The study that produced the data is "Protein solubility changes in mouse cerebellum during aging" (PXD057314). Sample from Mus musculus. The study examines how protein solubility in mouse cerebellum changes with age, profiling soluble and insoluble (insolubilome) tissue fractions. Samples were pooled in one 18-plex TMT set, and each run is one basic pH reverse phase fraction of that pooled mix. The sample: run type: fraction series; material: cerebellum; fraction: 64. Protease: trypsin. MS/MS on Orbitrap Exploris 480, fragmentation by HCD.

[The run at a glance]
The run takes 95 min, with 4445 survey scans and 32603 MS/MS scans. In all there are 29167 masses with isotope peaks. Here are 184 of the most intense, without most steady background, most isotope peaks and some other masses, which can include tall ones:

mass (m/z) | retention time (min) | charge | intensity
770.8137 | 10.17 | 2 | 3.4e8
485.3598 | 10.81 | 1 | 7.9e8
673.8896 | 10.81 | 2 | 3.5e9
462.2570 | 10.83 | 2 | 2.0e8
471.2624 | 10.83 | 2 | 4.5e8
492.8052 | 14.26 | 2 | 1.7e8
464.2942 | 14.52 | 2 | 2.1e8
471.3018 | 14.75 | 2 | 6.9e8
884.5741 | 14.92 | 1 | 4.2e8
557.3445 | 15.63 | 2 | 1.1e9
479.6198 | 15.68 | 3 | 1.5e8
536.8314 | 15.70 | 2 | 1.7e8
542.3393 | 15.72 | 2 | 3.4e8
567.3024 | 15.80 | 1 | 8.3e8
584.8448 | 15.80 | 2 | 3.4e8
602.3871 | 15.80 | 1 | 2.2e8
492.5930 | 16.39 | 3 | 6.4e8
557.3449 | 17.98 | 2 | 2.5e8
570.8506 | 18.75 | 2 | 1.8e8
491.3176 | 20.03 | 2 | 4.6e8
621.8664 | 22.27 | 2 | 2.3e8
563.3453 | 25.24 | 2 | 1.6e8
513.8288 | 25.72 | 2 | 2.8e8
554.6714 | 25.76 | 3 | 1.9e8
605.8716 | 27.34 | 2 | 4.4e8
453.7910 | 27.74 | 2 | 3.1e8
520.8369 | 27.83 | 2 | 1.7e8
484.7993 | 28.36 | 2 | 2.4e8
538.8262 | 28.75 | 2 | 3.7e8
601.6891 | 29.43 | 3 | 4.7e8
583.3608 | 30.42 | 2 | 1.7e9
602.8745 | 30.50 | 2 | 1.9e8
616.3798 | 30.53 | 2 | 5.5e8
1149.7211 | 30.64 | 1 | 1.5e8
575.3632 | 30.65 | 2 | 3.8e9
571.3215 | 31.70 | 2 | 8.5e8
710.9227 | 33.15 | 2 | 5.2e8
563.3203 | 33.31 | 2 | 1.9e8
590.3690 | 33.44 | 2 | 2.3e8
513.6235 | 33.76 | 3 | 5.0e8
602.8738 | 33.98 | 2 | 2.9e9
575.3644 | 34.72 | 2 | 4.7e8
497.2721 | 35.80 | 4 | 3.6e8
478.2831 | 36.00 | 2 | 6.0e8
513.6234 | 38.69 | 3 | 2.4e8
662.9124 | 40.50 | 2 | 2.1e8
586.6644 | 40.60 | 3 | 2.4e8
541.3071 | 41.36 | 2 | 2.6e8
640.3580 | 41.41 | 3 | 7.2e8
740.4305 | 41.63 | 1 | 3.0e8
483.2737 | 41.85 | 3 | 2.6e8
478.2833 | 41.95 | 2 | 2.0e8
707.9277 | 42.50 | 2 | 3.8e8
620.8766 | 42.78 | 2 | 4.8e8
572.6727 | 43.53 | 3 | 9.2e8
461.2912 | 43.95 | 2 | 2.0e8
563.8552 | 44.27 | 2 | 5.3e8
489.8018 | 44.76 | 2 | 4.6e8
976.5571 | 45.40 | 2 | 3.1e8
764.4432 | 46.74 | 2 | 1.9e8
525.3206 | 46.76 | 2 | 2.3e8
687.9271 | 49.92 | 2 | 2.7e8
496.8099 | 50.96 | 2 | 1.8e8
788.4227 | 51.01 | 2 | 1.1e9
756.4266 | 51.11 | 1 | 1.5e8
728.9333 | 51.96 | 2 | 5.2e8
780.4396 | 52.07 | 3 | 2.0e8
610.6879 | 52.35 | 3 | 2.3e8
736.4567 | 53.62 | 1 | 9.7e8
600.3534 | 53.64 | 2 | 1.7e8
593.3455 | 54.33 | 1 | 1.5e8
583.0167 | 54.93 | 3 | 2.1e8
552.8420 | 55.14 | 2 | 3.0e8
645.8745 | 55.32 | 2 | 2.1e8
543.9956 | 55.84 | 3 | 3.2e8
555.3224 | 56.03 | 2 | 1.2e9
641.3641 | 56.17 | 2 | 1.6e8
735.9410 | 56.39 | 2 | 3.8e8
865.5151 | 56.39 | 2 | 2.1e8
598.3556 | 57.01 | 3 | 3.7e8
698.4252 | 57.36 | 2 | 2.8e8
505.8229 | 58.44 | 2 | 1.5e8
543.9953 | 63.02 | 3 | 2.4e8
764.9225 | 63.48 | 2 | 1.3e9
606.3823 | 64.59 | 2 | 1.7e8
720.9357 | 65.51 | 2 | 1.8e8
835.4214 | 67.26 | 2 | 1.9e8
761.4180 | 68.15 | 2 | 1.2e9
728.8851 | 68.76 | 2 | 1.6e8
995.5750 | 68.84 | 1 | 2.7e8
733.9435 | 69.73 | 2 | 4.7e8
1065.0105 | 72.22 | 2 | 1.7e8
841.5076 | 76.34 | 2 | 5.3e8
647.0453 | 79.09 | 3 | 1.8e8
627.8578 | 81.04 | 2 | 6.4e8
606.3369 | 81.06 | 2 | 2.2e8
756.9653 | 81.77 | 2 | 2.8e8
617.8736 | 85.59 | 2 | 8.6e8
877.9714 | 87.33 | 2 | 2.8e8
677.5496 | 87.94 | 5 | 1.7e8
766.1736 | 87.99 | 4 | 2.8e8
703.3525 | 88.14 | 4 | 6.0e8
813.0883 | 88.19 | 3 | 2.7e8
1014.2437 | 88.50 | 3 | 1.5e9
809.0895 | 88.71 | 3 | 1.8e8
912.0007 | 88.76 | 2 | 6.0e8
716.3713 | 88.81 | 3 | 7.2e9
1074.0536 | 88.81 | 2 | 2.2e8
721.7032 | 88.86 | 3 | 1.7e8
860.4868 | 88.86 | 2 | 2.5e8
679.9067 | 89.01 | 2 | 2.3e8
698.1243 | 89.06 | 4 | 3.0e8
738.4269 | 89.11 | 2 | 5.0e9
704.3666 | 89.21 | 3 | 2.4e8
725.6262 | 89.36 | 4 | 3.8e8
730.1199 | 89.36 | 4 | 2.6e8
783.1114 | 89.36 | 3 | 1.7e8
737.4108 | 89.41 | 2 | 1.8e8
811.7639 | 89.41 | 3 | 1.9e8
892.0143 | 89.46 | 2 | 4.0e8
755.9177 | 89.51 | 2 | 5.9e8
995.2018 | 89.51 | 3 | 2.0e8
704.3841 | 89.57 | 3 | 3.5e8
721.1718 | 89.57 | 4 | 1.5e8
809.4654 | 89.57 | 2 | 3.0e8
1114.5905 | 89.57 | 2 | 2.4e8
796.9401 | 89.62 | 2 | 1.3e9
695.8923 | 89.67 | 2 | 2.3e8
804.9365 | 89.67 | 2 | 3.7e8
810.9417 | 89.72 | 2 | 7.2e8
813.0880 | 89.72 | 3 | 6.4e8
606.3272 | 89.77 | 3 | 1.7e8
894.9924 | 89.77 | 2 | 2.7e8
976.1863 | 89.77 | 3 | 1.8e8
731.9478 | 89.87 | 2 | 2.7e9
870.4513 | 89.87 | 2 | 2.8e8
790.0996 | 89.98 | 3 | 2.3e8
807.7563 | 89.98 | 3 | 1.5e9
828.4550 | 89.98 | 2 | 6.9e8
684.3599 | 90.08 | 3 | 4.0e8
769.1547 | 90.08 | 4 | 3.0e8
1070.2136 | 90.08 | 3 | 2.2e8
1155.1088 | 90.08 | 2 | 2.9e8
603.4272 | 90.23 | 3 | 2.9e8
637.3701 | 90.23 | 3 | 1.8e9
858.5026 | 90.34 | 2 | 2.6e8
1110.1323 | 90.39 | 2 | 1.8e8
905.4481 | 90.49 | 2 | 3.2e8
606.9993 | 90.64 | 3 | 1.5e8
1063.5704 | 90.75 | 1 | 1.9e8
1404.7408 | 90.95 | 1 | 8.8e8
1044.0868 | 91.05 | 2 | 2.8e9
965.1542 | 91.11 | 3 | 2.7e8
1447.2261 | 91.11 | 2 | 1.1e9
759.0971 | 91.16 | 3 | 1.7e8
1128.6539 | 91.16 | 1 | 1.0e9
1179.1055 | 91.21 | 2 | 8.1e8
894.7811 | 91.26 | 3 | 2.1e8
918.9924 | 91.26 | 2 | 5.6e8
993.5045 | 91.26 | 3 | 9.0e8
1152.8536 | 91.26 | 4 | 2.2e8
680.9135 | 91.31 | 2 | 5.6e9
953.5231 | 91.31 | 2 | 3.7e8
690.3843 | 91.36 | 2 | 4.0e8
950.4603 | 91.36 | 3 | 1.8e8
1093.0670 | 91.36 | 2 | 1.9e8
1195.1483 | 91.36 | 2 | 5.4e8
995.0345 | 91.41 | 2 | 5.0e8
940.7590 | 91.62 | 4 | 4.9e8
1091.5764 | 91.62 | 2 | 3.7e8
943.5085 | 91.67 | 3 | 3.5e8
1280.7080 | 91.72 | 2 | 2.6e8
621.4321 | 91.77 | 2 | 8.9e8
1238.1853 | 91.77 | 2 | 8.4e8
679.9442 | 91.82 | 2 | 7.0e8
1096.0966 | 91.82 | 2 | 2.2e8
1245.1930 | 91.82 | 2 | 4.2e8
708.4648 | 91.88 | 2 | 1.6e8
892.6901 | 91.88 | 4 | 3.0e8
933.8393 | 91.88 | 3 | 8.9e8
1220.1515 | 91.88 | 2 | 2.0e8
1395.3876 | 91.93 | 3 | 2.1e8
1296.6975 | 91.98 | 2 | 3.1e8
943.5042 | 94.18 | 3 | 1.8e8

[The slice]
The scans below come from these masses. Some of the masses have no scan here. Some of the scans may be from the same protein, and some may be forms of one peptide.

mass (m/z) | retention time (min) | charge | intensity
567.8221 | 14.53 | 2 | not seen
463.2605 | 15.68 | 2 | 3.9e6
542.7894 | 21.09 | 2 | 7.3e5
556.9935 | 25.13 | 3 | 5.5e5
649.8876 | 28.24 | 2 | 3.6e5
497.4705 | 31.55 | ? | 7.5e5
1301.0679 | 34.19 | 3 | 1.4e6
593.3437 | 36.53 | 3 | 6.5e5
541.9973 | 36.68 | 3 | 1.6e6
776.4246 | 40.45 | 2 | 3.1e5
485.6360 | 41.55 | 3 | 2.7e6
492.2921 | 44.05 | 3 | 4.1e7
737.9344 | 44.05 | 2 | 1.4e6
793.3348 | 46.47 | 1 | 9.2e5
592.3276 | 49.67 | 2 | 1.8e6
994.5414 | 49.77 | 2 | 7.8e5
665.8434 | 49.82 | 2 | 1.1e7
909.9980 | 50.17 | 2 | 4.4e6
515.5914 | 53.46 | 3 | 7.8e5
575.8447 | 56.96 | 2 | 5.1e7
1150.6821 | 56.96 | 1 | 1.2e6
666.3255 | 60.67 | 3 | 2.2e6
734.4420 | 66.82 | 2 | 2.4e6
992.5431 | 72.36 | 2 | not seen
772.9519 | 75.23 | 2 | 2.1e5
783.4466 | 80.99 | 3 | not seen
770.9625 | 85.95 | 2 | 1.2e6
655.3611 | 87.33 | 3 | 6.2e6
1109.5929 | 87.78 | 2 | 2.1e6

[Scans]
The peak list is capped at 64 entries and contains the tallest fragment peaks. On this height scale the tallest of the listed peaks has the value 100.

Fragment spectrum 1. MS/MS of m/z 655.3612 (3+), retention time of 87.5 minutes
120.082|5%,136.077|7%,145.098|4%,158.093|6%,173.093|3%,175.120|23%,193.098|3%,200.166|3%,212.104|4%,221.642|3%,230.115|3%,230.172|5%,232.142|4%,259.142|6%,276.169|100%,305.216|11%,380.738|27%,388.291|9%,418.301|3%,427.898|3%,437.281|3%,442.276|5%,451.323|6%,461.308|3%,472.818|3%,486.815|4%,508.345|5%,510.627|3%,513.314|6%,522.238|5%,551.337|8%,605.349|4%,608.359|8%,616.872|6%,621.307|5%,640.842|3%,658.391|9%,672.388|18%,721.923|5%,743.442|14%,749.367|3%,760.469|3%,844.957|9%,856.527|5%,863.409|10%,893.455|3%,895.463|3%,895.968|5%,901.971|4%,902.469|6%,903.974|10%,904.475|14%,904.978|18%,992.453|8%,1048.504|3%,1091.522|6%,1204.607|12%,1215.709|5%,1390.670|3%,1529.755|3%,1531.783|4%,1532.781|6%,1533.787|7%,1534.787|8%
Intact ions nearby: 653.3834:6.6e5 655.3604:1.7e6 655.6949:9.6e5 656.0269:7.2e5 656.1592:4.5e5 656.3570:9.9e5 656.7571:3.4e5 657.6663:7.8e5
Marked peaks:
- 175.120: y1+ +R
- 276.169: y2+ +T
- 522.238: y4+ +MD
- 621.307: y5+ +V
- 749.367: y6+ +Q
- 863.409: y7+ +N
- 992.453: y8+ +E
- 1091.522: y9+ +V
- 1204.607: y10+ +I
- 1390.670: y12+ +AD
- 418.301: b1+ +[+304.2071]-I
- 760.469: b4+ +RAD
- 380.738: b4++
- 437.281: b5++ +I
- 486.815: b6++ +V
- 551.337: b7++ +E
- 1215.709: b8+ +N
- 608.359: b8++
- 672.388: b9++ +Q
- 721.923: b10++ +V
- 844.957: b12++ +MD
- 158.093: y1-NH3+
- 259.142: y2-NH3+
- 1529.755: y13-NH3+
- 743.442: b4-NH3+
- 856.527: b5-NH3+
- 305.216: intact tag
Likeliest peptide: [+304.2071]-IRADIVENQVMDTR (99%)

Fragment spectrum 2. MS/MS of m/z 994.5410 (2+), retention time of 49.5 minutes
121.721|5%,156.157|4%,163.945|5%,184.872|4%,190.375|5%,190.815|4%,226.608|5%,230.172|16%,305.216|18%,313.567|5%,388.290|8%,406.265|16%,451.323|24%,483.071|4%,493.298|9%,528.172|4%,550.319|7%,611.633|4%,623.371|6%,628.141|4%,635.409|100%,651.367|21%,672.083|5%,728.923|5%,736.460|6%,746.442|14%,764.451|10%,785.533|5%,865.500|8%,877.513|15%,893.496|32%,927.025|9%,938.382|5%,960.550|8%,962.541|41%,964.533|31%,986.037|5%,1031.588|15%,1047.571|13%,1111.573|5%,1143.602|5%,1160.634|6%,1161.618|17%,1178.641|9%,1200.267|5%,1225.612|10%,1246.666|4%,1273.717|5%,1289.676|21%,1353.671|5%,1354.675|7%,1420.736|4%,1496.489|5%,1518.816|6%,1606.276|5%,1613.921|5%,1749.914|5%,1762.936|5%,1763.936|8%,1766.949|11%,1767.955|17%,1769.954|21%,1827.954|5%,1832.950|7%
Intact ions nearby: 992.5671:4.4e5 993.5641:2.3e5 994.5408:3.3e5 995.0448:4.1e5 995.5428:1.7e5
Marked peaks:
- 451.323: y1+ +K[+304.2071]
- 635.409: y3+ +PS
- 877.513: y5+ +NQ
- 406.265: b1+ +[+304.2071]-T
- 493.298: b2+ +S
- 550.319: b3+ +G
- 651.367: b4+ +T
- 764.451: b5+ +L
- 893.496: b6+ +E
- 964.533: b7+ +A
- 1111.573: b8+ +M[+15.9949]
- 1225.612: b9+ +N
- 1353.671: b10+ +Q
- 960.550: y6-CH4SO+
- 1031.588: y7-CH4SO+
- 1160.634: y8-CH4SO+
- 1273.717: y9-CH4SO+
- 1518.816: y12-CH4SO+
- 746.442: b5-H2O+
- 1047.571: b8-CH4SO+
- 1161.618: b9-CH4SO+
- 1289.676: b10-CH4SO+
- 623.371: a4+
- 736.460: a5+
- 865.500: a6+
- 962.541: p-CH4SO++
- 305.216: intact tag
- 1354.675: b10+ iso1
Likeliest peptide: [+304.2071]-TSGTLEAM[+15.9949]NQPSK[+304.2071] (99%)

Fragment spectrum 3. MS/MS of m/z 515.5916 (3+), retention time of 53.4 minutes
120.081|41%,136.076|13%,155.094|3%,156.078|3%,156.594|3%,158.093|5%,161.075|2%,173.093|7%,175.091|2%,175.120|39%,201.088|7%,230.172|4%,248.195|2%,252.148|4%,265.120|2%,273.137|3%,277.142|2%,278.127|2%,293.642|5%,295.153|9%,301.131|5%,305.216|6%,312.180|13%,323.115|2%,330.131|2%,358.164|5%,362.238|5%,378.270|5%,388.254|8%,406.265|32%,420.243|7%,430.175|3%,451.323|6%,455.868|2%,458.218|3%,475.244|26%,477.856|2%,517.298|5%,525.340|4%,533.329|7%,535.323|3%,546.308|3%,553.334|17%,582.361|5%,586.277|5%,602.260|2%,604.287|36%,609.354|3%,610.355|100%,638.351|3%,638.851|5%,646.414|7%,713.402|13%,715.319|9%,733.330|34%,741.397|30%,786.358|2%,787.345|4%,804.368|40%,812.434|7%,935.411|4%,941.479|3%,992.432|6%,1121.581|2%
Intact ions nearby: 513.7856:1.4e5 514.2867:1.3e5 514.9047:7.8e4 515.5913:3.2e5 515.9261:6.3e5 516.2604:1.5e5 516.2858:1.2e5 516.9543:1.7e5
Marked peaks:
- 175.120: y1+ +R
- 312.180: y2+ +H
- 156.594: y2++
- 475.244: y3+ +Y
- 604.287: y4+ +E
- 733.330: y5+ +E
- 804.368: y6+ +A
- 935.411: y7+ +M
- 992.432: y8+ +G
- 406.265: b1+ +[+304.2071]-T
- 553.334: b2+ +F
- 610.355: b3+ +G
- 741.397: b4+ +M
- 812.434: b5+ +A
- 941.479: b6+ +E
- 158.093: y1-NH3+
- 295.153: y2-NH3+
- 458.218: y3-NH3+
- 586.277: y4-H2O+
- 293.642: y4-H2O++
- 715.319: y5-H2O+
- 358.164: y5-H2O++
- 786.358: y6-H2O+
- 787.345: y6-NH3+
- 535.323: b2-H2O+
- 378.270: a1+
- 525.340: a2+
- 582.361: a3+
- 713.402: a4+
- 173.093: int(AE-CO)
- 201.088: int(AE)
- 273.137: int(YH-CO)
- 301.131: int(YH)
- 330.131: int(AEE)
- 430.175: int(EYH)
- 120.081: immonium F
- 136.076: immonium Y
- 305.216: intact tag
Likeliest peptide: [+304.2071]-TFGMAEEYHR (99%)

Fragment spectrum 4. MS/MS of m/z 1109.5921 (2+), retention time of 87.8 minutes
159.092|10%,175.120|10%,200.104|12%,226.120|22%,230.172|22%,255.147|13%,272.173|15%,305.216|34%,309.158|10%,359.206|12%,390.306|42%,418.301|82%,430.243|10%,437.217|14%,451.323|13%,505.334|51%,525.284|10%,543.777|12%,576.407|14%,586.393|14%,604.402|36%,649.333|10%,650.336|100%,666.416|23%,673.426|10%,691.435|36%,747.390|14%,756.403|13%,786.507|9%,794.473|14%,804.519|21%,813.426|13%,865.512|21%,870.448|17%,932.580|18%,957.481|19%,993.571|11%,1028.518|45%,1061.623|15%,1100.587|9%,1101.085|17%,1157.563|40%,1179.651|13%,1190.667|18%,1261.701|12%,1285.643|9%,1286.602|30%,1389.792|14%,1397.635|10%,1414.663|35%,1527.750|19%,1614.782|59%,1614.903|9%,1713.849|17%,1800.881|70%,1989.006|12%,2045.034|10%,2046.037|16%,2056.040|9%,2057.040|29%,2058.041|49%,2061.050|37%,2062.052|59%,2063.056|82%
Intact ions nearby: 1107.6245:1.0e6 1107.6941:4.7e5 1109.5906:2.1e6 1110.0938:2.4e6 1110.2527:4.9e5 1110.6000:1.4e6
Marked peaks:
- 175.120: y1+ +R
- 272.173: y2+ +P
- 359.206: y3+ +S
- 430.243: y4+ +A
- 756.403: y7+ +PQT
- 813.426: y8+ +G
- 870.448: y9+ +G
- 957.481: y10+ +S
- 1028.518: y11+ +A
- 1157.563: y12+ +E
- 1286.602: y13+ +E
- 1414.663: y14+ +Q
- 1527.750: y15+ +L
- 1614.782: y16+ +S
- 1713.849: y17+ +V
- 1800.881: y18+ +S
- 418.301: b1+ +[+304.2071]-I
- 505.334: b2+ +S
- 604.402: b3+ +V
- 691.435: b4+ +S
- 804.519: b5+ +L
- 932.580: b6+ +Q
- 1061.623: b7+ +E
- 1190.667: b8+ +E
- 1261.701: b9+ +A
- 255.147: y2-NH3+
- 1397.635: y14-NH3+
- 586.393: b3-H2O+
- 673.426: b4-H2O+
- 786.507: b5-H2O+
- 390.306: a1+
- 576.407: a3+
- 1100.587: p-H2O++
- 1101.085: p-NH3++
- 226.120: int(PQ)
- 305.216: intact tag
Likeliest peptide: [+304.2071]-ISVSLQEEASGGPQTASPR (99%)

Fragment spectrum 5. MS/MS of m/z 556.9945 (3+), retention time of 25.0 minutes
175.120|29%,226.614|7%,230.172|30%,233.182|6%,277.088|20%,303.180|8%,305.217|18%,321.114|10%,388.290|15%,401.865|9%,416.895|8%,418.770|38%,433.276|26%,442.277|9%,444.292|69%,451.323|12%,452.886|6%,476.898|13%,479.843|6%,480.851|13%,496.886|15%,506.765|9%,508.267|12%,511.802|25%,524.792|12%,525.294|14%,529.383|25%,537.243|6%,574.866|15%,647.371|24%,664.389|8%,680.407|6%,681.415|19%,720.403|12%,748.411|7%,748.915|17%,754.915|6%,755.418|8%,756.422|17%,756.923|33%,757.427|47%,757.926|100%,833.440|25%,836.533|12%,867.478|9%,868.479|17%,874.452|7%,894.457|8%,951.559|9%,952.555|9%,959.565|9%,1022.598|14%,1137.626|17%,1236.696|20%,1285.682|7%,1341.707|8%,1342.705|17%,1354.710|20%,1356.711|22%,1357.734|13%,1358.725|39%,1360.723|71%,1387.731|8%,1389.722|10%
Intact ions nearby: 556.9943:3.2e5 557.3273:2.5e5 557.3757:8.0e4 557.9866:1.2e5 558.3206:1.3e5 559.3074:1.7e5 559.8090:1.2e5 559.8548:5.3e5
Marked peaks:
- 175.120: y1+ +R
- 303.180: y3+ +AG
- 836.533: y5+ +TK[+304.2071]
- 418.770: y5++
- 951.559: y6+ +D
- 1022.598: y7+ +A
- 511.802: y7++
- 1137.626: y8+ +D
- 1236.696: y9+ +V
- 433.276: b1+ +[+304.2071]-Q
- 647.371: b3+ +VD
- 833.440: b5+ +AD
- 305.217: intact tag
- 952.555: y6+ iso1
Likeliest peptide: [+304.2071]-QVDADTK[+304.2071]AGR (99%)

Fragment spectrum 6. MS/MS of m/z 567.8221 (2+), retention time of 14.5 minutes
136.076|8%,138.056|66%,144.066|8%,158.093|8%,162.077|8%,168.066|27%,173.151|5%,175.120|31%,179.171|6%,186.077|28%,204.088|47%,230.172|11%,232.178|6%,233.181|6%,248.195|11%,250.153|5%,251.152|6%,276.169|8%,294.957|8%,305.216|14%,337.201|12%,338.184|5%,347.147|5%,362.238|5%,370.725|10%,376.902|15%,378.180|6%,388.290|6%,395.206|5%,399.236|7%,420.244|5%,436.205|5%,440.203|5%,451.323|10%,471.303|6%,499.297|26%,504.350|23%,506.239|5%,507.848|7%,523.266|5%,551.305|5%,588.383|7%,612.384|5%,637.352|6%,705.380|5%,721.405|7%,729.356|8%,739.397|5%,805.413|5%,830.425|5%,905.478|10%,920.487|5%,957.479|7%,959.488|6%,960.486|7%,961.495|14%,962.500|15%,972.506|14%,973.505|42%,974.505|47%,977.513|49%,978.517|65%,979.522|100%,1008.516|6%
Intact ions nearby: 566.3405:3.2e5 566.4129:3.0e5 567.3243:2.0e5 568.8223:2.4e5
Marked peaks:
- 175.120: y1+ +R
- 338.184: y2+ +Y
- 395.206: y3+ +G
- 523.266: y4+ +Q
- 362.238: b1+ +[+304.2071]-G
- 499.297: b2+ +H
- 612.384: b3+ +L
- 370.725: b4++ +Q
- 399.236: b5++ +G
- 158.093: y1-NH3+
- 378.180: y3-NH3+
- 506.239: y4-NH3+
- 471.303: a2+
- 136.076: immonium Y
- 305.216: intact tag
Likeliest peptide: [+304.2071]-GHLQGYR (90%)

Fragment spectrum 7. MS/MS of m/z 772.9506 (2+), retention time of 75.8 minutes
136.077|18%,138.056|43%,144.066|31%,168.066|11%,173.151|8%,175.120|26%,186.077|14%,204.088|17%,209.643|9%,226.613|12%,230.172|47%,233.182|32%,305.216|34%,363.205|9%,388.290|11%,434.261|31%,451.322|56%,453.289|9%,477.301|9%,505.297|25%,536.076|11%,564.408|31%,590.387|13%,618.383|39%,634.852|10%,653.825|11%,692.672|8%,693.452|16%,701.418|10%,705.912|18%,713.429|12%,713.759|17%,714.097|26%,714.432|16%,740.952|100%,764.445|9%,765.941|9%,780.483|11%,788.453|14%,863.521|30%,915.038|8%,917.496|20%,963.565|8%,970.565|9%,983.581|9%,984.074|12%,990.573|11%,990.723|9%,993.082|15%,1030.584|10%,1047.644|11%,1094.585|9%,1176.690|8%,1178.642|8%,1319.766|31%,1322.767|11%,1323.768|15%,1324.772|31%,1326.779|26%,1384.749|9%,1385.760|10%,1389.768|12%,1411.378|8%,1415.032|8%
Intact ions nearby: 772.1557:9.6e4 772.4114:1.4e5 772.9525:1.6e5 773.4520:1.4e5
Marked peaks:
- 451.322: y1+ +K[+304.2071]
- 564.408: y2+ +L
- 693.452: y3+ +E
- 780.483: y4+ +S
- 434.261: b1+ +[+304.2071]-E
- 505.297: b2+ +A
- 618.383: b3+ +L
- 1094.585: b7+
- 863.521: y5-CH4SO+
- 1047.644: y7-CH4SO+
- 701.418: b4-CH4SO+
- 788.453: b5-CH4SO+
- 917.496: b6-CH4SO+
- 1030.584: b7-CH4SO+
- 477.301: a2+
- 590.387: a3+
- 740.952: p-CH4SO++
- 764.445: p-NH3++
- 305.216: intact tag
Likeliest peptide: [+304.2071]-EALM[+15.9949]SELK[+304.2071] (99%)

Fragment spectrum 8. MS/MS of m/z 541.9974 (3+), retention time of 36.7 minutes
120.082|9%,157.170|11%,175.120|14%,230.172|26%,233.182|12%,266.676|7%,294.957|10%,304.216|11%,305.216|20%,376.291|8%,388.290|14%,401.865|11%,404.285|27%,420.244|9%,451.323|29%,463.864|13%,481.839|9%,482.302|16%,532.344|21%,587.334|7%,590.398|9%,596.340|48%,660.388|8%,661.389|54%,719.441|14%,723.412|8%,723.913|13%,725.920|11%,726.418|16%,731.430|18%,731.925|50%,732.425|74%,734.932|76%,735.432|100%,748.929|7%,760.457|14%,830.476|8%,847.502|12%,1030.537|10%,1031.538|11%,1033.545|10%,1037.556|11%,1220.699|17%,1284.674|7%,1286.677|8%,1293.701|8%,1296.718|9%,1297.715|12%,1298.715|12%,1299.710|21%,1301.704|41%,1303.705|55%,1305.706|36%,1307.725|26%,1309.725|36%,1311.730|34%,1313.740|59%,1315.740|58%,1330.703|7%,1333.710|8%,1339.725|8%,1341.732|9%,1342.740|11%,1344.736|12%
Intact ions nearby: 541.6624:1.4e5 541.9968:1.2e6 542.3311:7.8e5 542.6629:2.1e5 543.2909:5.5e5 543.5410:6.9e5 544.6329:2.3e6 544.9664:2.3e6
Marked peaks:
- 451.323: y1+ +K[+304.2071]
- 304.216: y2++ +R
- 482.302: y5++ +VQE
- 1220.699: y7+ +QE
- 404.285: b1+ +[+304.2071]-V
- 532.344: b2+ +Q
- 661.389: b3+ +E
- 760.457: b4+ +V
- 587.334: b7++ +QER
- 590.398: y2-NH3+
- 719.441: y3-NH3+
- 847.502: y4-NH3+
- 376.291: a1+
- 305.216: intact tag
Likeliest peptide: [+304.2071]-VQEVQERK[+304.2071] (99%)

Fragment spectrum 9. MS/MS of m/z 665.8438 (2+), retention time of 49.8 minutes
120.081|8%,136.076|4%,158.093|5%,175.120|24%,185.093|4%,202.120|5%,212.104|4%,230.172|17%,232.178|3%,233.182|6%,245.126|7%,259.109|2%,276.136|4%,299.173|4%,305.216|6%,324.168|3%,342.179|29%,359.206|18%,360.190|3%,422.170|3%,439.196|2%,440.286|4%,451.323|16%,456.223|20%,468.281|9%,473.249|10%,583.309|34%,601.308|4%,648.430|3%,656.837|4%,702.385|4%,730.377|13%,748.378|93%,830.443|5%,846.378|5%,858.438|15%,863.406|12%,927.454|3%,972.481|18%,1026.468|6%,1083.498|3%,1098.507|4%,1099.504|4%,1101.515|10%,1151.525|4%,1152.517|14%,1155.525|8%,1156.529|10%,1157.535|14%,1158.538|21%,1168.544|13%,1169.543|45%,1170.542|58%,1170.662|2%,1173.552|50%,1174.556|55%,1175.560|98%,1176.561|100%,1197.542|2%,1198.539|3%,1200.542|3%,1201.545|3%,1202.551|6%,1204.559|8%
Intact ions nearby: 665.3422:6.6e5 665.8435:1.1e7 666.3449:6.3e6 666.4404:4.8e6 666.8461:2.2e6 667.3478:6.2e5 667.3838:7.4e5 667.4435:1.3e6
Marked peaks:
- 175.120: y1+ +R
- 359.206: y3+ +PS
- 473.249: y4+ +N
- 601.308: y5+ +Q
- 748.378: y6+ +F
- 863.406: y7+ +D
- 468.281: b1+ +[+304.2071]-Y
- 583.309: b2+ +D
- 730.377: b3+ +F
- 858.438: b4+ +Q
- 972.481: b5+ +N
- 158.093: y1-NH3+
- 245.126: y2-NH3+
- 342.179: y3-NH3+
- 456.223: y4-NH3+
- 846.378: y7-NH3+
- 440.286: a1+
- 702.385: a3+
- 830.443: a4+
- 656.837: p-H2O++
- 120.081: immonium F
- 136.076: immonium Y
- 305.216: intact tag
Likeliest peptide: [+304.2071]-YDFQNPSR (99%)

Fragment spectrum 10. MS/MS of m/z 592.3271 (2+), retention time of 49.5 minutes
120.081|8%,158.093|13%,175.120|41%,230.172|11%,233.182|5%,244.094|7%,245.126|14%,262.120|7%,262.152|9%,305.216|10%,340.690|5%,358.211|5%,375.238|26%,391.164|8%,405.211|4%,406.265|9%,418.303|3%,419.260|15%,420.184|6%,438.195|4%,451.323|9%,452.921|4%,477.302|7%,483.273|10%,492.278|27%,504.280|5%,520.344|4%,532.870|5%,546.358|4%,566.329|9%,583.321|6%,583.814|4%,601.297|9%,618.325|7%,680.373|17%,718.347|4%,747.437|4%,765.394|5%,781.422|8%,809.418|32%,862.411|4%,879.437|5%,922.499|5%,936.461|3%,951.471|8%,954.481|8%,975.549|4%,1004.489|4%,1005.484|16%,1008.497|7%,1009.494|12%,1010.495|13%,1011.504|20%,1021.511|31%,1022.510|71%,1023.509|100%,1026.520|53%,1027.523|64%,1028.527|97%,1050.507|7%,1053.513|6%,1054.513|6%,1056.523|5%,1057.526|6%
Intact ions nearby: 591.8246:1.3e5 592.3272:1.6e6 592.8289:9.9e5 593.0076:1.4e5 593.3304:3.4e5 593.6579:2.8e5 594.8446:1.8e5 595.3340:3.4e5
Marked peaks:
- 175.120: y1+ +R
- 262.152: y2+ +S
- 375.238: y3+ +L
- 504.280: y4+ +E
- 618.325: y5+ +N
- 765.394: y6+ +F
- 419.260: b1+ +[+304.2071]-N
- 566.329: b2+ +F
- 680.373: b3+ +N
- 809.418: b4+ +E
- 922.499: b5+ +L
- 158.093: y1-NH3+
- 245.126: y2-NH3+
- 358.211: y3-NH3+
- 601.297: y5-NH3+
- 781.422: a4+
- 583.321: p-H2O++
- 583.814: p-NH3++
- 391.164: int(FNE)
- 120.081: immonium F
- 305.216: intact tag
Likeliest peptide: [+304.2071]-NFNELSR (99%)

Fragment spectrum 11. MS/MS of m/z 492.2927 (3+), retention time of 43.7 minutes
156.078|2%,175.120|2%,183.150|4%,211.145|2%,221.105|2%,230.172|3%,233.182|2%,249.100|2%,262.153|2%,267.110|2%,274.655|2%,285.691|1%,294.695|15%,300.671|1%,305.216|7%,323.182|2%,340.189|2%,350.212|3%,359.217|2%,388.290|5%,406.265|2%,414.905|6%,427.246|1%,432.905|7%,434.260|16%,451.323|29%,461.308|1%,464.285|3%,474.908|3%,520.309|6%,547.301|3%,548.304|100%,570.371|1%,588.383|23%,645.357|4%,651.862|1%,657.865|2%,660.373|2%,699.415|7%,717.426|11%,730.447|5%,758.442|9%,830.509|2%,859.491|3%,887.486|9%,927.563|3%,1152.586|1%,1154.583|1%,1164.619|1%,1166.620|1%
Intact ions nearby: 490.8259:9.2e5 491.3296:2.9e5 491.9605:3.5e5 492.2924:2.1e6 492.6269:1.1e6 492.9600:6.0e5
Marked peaks:
- 451.323: y1+ +K[+304.2071]
- 588.383: y2+ +H
- 294.695: y2++
- 717.426: y3+ +E
- 359.217: y3++
- 830.509: y4+ +L
- 927.563: y5+ +P
- 464.285: y5++
- 434.260: b1+ +[+304.2071]-E
- 548.304: b2+ +N
- 645.357: b3+ +P
- 758.442: b4+ +L
- 887.486: b5+ +E
- 570.371: y2-H2O+
- 699.415: y3-H2O+
- 350.212: y3-H2O++
- 406.265: a1+
- 520.309: a2+
- 730.447: a4+
- 859.491: a5+
- 183.150: int(PL-CO)
- 211.145: int(PL)
- 249.100: int(EH-H2O)
- 267.110: int(EH)
- 340.189: int(PLE)
- 305.216: intact tag
Likeliest peptide: [+304.2071]-ENPLEHK[+304.2071] (99%)

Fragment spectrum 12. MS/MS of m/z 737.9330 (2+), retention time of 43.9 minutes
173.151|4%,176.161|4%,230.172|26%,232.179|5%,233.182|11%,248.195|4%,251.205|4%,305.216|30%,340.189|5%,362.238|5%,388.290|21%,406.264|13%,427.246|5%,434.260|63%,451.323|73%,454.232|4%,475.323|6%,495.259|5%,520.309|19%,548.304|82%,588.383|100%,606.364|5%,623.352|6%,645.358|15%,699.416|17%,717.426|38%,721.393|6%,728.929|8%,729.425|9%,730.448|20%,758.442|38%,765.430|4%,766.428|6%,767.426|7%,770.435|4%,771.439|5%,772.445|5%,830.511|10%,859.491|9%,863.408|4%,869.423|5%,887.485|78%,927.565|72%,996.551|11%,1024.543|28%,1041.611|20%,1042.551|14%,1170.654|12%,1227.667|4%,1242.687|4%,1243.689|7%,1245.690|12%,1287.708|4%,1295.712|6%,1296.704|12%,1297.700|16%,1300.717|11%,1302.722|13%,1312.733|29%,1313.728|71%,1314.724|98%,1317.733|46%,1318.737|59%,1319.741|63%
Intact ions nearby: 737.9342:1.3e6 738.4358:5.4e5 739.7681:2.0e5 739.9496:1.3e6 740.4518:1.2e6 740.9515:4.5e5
Same neutral mass as scan 11, in a different charge state and at about the same time. Recurring here: that scan's b3+, b4+, b5+, y1+, y2+, y3+, y4+ and y5+.
Marked peaks:
- 451.323: y1+ +K[+304.2071]
- 588.383: y2+ +H
- 717.426: y3+ +E
- 830.511: y4+ +L
- 927.565: y5+ +P
- 1041.611: y6+ +N
- 434.260: b1+ +[+304.2071]-E
- 548.304: b2+ +N
- 645.358: b3+ +P
- 758.442: b4+ +L
- 887.485: b5+ +E
- 1024.543: b6+ +H
- 699.416: y3-H2O+
- 406.264: a1+
- 520.309: a2+
- 730.448: a4+
- 859.491: a5+
- 996.551: a6+
- 728.929: p-H2O++
- 729.425: p-NH3++
- 340.189: int(PLE)
- 454.232: int(NPLE)
- 305.216: intact tag
Likeliest peptide: [+304.2071]-ENPLEHK[+304.2071] (99%)

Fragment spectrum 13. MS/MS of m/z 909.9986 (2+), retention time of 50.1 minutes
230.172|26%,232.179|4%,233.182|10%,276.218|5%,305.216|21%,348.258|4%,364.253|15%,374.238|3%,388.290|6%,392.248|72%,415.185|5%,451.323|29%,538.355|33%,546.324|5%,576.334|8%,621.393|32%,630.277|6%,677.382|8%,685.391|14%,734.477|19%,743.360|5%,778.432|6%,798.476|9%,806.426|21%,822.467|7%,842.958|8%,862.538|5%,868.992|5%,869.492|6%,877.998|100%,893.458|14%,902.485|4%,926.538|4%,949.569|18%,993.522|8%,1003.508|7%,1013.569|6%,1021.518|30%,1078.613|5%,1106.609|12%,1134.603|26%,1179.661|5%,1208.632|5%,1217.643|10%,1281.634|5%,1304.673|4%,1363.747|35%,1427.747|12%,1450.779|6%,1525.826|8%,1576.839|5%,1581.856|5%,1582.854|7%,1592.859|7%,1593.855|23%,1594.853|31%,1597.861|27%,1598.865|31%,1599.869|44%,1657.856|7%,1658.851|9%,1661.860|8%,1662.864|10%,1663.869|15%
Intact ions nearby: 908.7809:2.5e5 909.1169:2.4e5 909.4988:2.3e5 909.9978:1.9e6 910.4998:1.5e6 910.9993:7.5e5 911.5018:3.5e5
Marked peaks:
- 451.323: y1+ +K[+304.2071]
- 538.355: y2+ +S
- 685.391: y3+ +M[+15.9949]
- 798.476: y4+ +L
- 926.538: y5+ +Q
- 1013.569: y6+ +S
- 1427.747: y10+
- 392.248: b1+ +[+304.2071]-S
- 576.334: b3+ +PS
- 677.382: b4+ +T
- 806.426: b5+ +E
- 893.458: b6+ +S
- 1021.518: b7+ +Q
- 1134.603: b8+ +L
- 1281.634: b9+ +M[+15.9949]
- 621.393: y3-CH4SO+
- 734.477: y4-CH4SO+
- 862.538: y5-CH4SO+
- 949.569: y6-CH4SO+
- 1078.613: y7-CH4SO+
- 1179.661: y8-CH4SO+
- 1363.747: y10-CH4SO+
- 1003.508: b7-H2O+
- 1217.643: b9-CH4SO+
- 1304.673: b10-CH4SO+
- 364.253: a1+
- 778.432: a5+
- 993.522: a7+
- 1106.609: a8+
- 877.998: p-CH4SO++
- 415.185: int(PSTE)
- 630.277: int(PSTESQ)
- 305.216: intact tag
Likeliest peptide: [+304.2071]-SPSTESQLM[+15.9949]SK[+304.2071] (99%)

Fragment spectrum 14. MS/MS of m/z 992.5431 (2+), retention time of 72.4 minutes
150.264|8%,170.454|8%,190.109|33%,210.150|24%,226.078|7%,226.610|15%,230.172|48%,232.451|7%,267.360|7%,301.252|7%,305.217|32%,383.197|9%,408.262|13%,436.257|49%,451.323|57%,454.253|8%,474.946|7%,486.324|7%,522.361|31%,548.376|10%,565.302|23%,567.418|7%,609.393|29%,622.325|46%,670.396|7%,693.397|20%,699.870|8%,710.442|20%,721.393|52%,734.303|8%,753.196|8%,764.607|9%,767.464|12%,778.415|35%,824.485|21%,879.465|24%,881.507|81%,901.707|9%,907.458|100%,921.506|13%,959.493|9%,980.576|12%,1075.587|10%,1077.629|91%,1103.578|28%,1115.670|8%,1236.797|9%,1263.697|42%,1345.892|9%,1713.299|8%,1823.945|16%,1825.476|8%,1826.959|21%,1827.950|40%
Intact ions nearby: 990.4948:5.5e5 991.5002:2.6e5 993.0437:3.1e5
Marked peaks:
- 451.323: y1+ +K[+304.2071]
- 522.361: y2+ +A
- 609.393: y3+ +S
- 710.442: y4+ +T
- 767.464: y5+ +G
- 824.485: y6+ +G
- 881.507: y7+ +G
- 980.576: y8+ +V
- 1077.629: y9+ +P
- 1263.697: y11+ +GE
- 436.257: b1+ +[+304.2071]-M
- 565.302: b2+ +E
- 622.325: b3+ +G
- 721.393: b4+ +V
- 778.415: b5+ +G
- 907.458: b6+ +E
- 1103.578: b8+ +PV
- 408.262: a1+
- 693.397: a4+
- 879.465: a6+
- 1075.587: a8+
- 383.197: int(VGEP)
- 305.217: intact tag
Likeliest peptide: [+304.2071]-MEGVGEPVGGGTSAK[+304.2071] (99%)

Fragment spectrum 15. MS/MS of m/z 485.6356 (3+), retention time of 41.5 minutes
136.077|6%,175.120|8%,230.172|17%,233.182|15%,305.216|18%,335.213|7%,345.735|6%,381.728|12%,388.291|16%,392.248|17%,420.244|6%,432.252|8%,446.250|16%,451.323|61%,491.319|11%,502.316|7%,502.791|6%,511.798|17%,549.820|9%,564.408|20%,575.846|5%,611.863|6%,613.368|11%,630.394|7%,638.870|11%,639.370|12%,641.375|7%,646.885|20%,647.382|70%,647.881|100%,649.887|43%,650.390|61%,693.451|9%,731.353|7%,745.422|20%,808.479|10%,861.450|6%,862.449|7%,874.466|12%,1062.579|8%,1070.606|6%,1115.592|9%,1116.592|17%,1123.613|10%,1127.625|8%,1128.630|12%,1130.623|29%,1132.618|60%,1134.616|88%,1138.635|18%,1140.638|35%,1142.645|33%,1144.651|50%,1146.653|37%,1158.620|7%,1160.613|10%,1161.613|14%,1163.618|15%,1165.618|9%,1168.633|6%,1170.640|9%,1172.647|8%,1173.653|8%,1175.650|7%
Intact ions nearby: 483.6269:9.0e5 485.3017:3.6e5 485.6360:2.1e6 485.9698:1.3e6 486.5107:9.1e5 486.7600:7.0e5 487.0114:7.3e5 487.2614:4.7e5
Marked peaks:
- 451.323: y1+ +K[+304.2071]
- 564.408: y2+ +I
- 693.451: y3+ +E
- 808.479: y4+ +D
- 392.248: b1+ +[+304.2071]-S
- 491.319: b2+ +V
- 381.728: b4++ +RD
- 446.250: b5++ +E
- 502.791: b6++ +I
- 630.394: b3-NH3+
- 745.422: b4-NH3+
- 874.466: b5-NH3+
- 305.216: intact tag
Likeliest peptide: [+304.2071]-SVRDEIK[+304.2071] (99%)

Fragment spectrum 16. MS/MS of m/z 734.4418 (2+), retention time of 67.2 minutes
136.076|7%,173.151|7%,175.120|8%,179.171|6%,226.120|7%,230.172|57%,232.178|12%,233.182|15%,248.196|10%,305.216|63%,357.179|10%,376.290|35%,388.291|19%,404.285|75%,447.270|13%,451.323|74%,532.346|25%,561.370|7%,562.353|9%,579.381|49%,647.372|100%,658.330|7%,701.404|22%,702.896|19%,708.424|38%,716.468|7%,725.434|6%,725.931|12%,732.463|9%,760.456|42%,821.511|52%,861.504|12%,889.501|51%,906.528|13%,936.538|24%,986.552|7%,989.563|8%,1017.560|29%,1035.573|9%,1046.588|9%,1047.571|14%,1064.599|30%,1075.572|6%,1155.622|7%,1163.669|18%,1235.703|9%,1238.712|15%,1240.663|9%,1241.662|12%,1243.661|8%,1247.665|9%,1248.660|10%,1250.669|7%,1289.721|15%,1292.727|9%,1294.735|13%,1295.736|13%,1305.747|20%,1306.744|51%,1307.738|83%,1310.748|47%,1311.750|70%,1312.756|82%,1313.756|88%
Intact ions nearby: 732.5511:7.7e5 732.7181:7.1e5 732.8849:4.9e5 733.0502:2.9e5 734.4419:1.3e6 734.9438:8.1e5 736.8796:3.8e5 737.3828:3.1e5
Marked peaks:
- 451.323: y1+ +K[+304.2071]
- 579.381: y2+ +Q
- 708.424: y3+ +E
- 821.511: y4+ +L
- 936.538: y5+ +D
- 1064.599: y6+ +Q
- 404.285: b1+ +[+304.2071]-V
- 532.346: b2+ +Q
- 647.372: b3+ +D
- 760.456: b4+ +L
- 889.501: b5+ +E
- 1017.560: b6+ +Q
- 561.370: y2-H2O+
- 562.353: y2-NH3+
- 1046.588: y6-H2O+
- 1047.571: y6-NH3+
- 376.290: a1+
- 732.463: a4+
- 861.504: a5+
- 989.563: a6+
- 725.434: p-H2O++
- 725.931: p-NH3++
- 357.179: int(QDL)
- 305.216: intact tag
Likeliest peptide: [+304.2071]-VQDLEQK[+304.2071] (99%)

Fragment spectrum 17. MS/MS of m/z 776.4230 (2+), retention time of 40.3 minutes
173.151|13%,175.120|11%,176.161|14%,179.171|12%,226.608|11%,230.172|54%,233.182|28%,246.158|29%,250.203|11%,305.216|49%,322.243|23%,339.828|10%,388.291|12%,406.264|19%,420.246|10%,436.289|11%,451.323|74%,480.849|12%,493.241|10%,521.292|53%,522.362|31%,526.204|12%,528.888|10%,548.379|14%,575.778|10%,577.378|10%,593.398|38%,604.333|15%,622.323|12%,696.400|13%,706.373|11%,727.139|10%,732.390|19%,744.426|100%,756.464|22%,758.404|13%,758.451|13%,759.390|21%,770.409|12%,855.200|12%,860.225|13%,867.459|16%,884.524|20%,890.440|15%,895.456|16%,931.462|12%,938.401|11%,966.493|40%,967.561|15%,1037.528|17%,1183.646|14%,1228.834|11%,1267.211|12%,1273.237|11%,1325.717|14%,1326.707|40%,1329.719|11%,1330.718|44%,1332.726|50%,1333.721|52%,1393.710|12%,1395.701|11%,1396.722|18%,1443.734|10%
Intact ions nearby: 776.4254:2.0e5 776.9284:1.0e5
Marked peaks:
- 451.323: y1+ +K[+304.2071]
- 522.362: y2+ +A
- 593.398: y3+ +A
- 756.464: y4+ +Y
- 884.524: y5+ +Q
- 406.264: b1+ +[+304.2071]-T
- 521.292: b2+ +D
- 967.561: y6-CH4SO+
- 604.333: b3-CH4SO+
- 732.390: b4-CH4SO+
- 895.456: b5-CH4SO+
- 966.493: b6-CH4SO+
- 1037.528: b7-CH4SO+
- 744.426: p-CH4SO++
- 305.216: intact tag
Likeliest peptide: [+304.2071]-TDM[+15.9949]QYAAK[+304.2071] (99%)

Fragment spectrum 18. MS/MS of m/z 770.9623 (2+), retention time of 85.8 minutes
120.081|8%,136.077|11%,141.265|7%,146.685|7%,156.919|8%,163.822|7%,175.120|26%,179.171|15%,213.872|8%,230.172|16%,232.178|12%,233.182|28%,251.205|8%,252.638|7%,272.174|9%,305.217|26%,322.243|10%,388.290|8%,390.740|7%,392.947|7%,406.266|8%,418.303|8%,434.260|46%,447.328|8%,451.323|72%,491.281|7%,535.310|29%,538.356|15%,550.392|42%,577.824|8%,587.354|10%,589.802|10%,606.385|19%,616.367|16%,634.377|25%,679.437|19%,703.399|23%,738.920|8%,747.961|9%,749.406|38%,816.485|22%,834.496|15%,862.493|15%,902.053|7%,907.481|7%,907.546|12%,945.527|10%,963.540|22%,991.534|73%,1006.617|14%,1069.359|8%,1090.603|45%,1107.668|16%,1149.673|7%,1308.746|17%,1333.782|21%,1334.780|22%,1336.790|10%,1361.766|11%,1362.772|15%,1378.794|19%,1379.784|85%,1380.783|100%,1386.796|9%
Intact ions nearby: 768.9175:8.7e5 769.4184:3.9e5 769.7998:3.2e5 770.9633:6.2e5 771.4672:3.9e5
Marked peaks:
- 451.323: y1+ +K[+304.2071]
- 550.392: y2+ +V
- 679.437: y3+ +E
- 907.546: y5+ +EV
- 1006.617: y6+ +V
- 1107.668: y7+ +T
- 434.260: b1+ +[+304.2071]-E
- 535.310: b2+ +T
- 634.377: b3+ +V
- 862.493: b5+ +EV
- 991.534: b6+ +E
- 1090.603: b7+ +V
- 616.367: b3-H2O+
- 406.266: a1+
- 606.385: a3+
- 834.496: a5+
- 963.540: a6+
- 305.217: intact tag
Likeliest peptide: [+304.2071]-ETVEVEVK[+304.2071] (70%); else [+304.2071]-ETEVVEVK[+304.2071] (5%)

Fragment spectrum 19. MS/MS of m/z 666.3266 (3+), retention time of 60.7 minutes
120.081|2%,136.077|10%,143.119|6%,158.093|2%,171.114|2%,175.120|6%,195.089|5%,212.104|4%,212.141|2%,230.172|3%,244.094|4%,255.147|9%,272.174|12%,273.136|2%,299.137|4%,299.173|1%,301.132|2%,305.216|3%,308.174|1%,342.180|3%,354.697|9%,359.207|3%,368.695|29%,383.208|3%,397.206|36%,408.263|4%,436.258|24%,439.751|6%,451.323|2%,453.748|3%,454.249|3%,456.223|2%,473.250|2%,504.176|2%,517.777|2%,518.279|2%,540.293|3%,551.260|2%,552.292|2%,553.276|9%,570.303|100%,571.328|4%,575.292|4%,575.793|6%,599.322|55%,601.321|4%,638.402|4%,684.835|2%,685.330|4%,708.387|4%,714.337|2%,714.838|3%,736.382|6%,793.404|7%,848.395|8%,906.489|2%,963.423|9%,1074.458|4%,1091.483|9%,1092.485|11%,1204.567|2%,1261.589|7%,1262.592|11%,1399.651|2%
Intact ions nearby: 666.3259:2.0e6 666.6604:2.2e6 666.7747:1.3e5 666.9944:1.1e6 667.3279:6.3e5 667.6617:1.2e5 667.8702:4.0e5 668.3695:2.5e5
Marked peaks:
- 175.120: y1+ +R
- 272.174: y2+ +P
- 359.207: y3+ +S
- 473.250: y4+ +N
- 570.303: y5+ +P
- 685.330: y6+ +D
- 848.395: y7+ +Y
- 963.423: y8+ +D
- 1091.483: y9+ +Q
- 1204.567: y10+ +I
- 1261.589: y11+ +G
- 436.258: b1+ +[+304.2071]-M
- 599.322: b2+ +Y
- 736.382: b3+ +H
- 368.695: b3++
- 793.404: b4+ +G
- 397.206: b4++
- 906.489: b5+ +I
- 453.748: b5++
- 517.777: b6++ +Q
- 575.292: b7++ +D
- 714.337: b9++ +YD
- 158.093: y1-NH3+
- 255.147: y2-NH3+
- 342.180: y3-NH3+
- 456.223: y4-NH3+
- 552.292: y5-H2O+
- 553.276: y5-NH3+
- 1074.458: y9-NH3+
- 408.263: a1+
- 571.328: a2+
- 708.387: a3+
- 143.119: int(GI-CO)
- 171.114: int(GI)
- 195.089: int(HG)
- 212.104: int(PN)
- 244.094: int(QD)
- 273.136: int(YH-CO)
- 299.137: int(PNS)
- 299.173: int(GIQ)
- 301.132: int(YH)
- 308.174: int(HGI)
- 136.077: immonium Y
- 305.216: intact tag
- 518.279: b6++ iso1
- 1092.485: y9+ iso1
Likeliest peptide: [+304.2071]-MYHGIQDYDPNSPR (99%)

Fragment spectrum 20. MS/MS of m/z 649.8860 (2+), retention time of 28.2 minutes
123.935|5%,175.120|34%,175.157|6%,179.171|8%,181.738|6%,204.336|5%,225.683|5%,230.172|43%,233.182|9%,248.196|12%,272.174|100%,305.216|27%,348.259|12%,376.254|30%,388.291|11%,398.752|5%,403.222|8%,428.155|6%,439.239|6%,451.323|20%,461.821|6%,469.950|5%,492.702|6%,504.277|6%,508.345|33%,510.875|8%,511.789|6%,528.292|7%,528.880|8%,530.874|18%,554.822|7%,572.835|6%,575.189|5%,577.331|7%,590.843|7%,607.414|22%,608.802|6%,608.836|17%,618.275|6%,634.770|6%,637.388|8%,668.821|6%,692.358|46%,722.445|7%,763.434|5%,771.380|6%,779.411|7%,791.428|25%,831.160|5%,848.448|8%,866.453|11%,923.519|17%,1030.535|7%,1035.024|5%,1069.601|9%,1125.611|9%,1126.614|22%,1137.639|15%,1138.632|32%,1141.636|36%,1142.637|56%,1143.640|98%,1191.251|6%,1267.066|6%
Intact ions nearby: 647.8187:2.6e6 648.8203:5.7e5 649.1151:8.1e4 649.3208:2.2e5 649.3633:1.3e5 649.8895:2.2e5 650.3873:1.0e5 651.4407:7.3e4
Marked peaks:
- 451.323: y1+ +K[+304.2071]
- 508.345: y2+ +G
- 607.414: y3+ +V
- 722.445: y4+ +D
- 923.519: y6+ +SN
- 376.254: b1+ +[+304.2071]-A
- 577.331: b3+ +SN
- 692.358: b4+ +D
- 791.428: b5+ +V
- 848.448: b6+ +G
- 348.259: a1+
- 763.434: a5+
- 305.216: intact tag
Likeliest peptide: [+304.2071]-ASNDVGK[+304.2071] (95%)

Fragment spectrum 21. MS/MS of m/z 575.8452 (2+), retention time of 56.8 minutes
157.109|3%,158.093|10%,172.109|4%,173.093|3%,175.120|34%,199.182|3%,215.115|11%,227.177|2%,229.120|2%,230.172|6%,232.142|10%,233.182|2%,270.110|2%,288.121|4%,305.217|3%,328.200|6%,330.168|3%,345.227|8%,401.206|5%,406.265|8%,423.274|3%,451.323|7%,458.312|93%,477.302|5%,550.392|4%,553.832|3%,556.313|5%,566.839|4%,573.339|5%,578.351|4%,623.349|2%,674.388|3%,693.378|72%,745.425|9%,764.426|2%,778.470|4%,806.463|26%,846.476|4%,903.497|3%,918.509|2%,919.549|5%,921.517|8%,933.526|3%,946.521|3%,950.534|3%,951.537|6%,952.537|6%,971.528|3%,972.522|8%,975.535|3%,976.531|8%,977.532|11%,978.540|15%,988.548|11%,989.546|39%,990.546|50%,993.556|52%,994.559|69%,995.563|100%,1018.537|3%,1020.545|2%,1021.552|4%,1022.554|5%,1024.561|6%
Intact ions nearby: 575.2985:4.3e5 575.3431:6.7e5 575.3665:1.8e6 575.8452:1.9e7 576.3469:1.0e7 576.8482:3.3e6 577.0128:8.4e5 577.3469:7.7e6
Marked peaks:
- 175.120: y1+ +R
- 232.142: y2+ +G
- 345.227: y3+ +I
- 458.312: y4+ +L
- 573.339: y5+ +D
- 674.388: y6+ +T
- 745.425: y7+ +A
- 406.265: b1+ +[+304.2071]-T
- 477.302: b2+ +A
- 578.351: b3+ +T
- 693.378: b4+ +D
- 806.463: b5+ +L
- 919.549: b6+ +I
- 157.109: y1-H2O+
- 158.093: y1-NH3+
- 215.115: y2-NH3+
- 328.200: y3-NH3+
- 556.313: y5-NH3+
- 778.470: a5+
- 566.839: p-H2O++
- 270.110: int(ATD-H2O)
- 288.121: int(ATD)
- 330.168: int(TDL)
- 401.206: int(ATDL)
- 305.217: intact tag
Likeliest peptide: [+304.2071]-TATDLIGR (99%)

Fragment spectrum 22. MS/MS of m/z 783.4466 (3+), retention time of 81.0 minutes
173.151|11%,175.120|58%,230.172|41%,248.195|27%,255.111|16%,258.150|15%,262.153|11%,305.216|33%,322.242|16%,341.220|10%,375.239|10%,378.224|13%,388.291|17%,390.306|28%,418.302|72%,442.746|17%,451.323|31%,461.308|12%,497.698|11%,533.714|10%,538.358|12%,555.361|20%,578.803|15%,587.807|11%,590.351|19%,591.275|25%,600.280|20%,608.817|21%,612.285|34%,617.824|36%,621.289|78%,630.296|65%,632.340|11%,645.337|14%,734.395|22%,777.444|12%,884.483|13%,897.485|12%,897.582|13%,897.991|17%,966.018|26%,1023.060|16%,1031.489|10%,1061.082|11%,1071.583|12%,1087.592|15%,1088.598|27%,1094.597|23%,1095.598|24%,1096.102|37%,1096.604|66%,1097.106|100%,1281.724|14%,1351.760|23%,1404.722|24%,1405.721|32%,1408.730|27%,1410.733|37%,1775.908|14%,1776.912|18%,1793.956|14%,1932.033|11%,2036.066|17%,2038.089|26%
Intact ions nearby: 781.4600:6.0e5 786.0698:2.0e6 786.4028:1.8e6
Marked peaks:
- 175.120: y1+ +R
- 262.153: y2+ +S
- 375.239: y3+ +L
- 632.340: y5+ +QE
- 1351.760: y9+
- 1793.956: y13+
- 897.485: y13++
- 966.018: y14++ +H
- 418.302: b1+ +[+304.2071]-L
- 555.361: b2+ +H
- 378.224: b4++ +AE
- 884.483: b5+ +E
- 442.746: b5++
- 390.306: a1+
- 777.444: p-H2O+++
- 305.216: intact tag
- 897.991: y13++ iso1
Likeliest peptide: [+304.2071]-LHAEELASK[+304.2071]EQELSR (99%)

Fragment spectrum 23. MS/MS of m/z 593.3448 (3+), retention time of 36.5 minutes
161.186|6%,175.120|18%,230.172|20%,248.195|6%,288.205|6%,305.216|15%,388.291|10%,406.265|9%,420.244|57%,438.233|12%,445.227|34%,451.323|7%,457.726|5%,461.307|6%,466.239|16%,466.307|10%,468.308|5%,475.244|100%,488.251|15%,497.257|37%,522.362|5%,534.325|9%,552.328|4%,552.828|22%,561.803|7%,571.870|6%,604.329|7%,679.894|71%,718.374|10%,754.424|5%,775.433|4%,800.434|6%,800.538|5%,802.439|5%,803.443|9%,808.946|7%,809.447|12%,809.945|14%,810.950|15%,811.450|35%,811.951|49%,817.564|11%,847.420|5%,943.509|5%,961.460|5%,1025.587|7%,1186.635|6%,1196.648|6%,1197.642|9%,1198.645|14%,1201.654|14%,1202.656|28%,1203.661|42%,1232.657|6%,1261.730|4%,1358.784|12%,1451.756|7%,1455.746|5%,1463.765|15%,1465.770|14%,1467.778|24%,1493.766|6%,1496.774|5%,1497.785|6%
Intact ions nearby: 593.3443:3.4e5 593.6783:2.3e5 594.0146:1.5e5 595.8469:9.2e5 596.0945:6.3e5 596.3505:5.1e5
Marked peaks:
- 175.120: y1+ +R
- 288.205: y2+ +L
- 817.564: y4+ +PK[+304.2071]
- 466.307: y5++ +N
- 1261.730: y8+ +SNE
- 1358.784: y9+ +P
- 679.894: y9++
- 420.244: b1+ +[+304.2071]-D
- 604.329: b3+ +PS
- 718.374: b4+ +N
- 847.420: b5+ +E
- 961.460: b6+ +N
- 800.538: y4-NH3+
- 305.216: intact tag
Likeliest peptide: [+304.2071]-DPSNENPK[+304.2071]LR (99%)

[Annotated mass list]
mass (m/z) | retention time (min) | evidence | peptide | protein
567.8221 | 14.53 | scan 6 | [+304.2071]-GHLQGYR | Nrcam
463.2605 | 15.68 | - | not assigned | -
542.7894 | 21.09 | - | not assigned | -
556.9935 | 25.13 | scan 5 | [+304.2071]-QVDADTK[+304.2071]AGR | Smarcc2
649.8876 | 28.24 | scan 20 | [+304.2071]-ASNDVGK[+304.2071] | Kit
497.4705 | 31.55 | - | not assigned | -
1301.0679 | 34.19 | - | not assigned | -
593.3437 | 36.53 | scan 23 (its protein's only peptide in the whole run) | [+304.2071]-DPSNENPK[+304.2071]LR | Rigi (rests on one peptide)
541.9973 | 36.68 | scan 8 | [+304.2071]-VQEVQERK[+304.2071] | Arhgap26
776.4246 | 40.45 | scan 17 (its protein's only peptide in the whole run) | [+304.2071]-TDM[+15.9949]QYAAK[+304.2071] | Dnajb14 (rests on one peptide)
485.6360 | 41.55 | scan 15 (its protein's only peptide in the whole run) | [+304.2071]-SVRDEIK[+304.2071] | Edc4 (rests on one peptide)
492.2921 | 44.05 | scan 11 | [+304.2071]-ENPLEHK[+304.2071] | Arhgap26
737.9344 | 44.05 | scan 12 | [+304.2071]-ENPLEHK[+304.2071] | Arhgap26
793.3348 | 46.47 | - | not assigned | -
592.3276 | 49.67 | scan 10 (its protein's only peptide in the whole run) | [+304.2071]-NFNELSR | Fbxo31 (rests on one peptide)
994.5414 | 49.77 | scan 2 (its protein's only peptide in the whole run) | [+304.2071]-TSGTLEAM[+15.9949]NQPSK[+304.2071] | Asap2 (rests on one peptide)
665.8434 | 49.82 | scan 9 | [+304.2071]-YDFQNPSR | Smarcc2
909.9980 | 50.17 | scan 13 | [+304.2071]-SPSTESQLM[+15.9949]SK[+304.2071] | Add2
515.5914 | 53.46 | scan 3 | [+304.2071]-TFGMAEEYHR | Nup93
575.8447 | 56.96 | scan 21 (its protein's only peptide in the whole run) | [+304.2071]-TATDLIGR | Wdr7 (rests on one peptide)
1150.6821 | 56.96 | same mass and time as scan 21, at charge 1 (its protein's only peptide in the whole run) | [+304.2071]-TATDLIGR | Wdr7 (rests on one peptide)
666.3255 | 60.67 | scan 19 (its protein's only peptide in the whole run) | [+304.2071]-MYHGIQDYDPNSPR | Phyh (rests on one peptide)
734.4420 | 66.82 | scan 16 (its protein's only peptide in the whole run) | [+304.2071]-VQDLEQK[+304.2071] | Stat3 (rests on one peptide)
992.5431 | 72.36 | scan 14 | [+304.2071]-MEGVGEPVGGGTSAK[+304.2071] | Golga4
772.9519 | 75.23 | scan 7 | [+304.2071]-EALM[+15.9949]SELK[+304.2071] | Kit (or a close relative)
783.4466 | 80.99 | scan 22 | [+304.2071]-LHAEELASK[+304.2071]EQELSR | Golga4
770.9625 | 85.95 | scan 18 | [+304.2071]-ETVEVEVK[+304.2071] (uncertain) | -
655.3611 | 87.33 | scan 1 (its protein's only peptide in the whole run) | [+304.2071]-IRADIVENQVMDTR | Gstm1 (rests on one peptide)
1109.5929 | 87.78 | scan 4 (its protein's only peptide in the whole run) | [+304.2071]-ISVSLQEEASGGPQTASPR | Pnpla6 (rests on one peptide)

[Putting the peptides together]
- Scans 5 and 9: 2 peptides of SWI/SNF related, matrix associated, actin dependent regulator of chromatin, subfamily c, member 2 (Smarcc2, Q3UID0). These scans cover residues 109-116 and 553-562 of its 1130 residues.
- Scans 7 and 20: 2 peptides of Mast/stem cell growth factor receptor Kit (Kit, P05532). These scans cover residues 496-502 and 638-645 of its 979 residues. 1 of the peptides could also come from a close relative.
- Scans 8, 11 and 12: 2 peptides of Rho GTPase-activating protein 26 (Arhgap26, Q6ZQ82). These scans cover residues 185-192 and 255-261 of its 814 residues.
- Scans 14 and 22: 2 peptides of Golgin subfamily A member 4 (Golga4, Q91VW5). These scans cover residues 285-299 and 504-518 of its 2238 residues.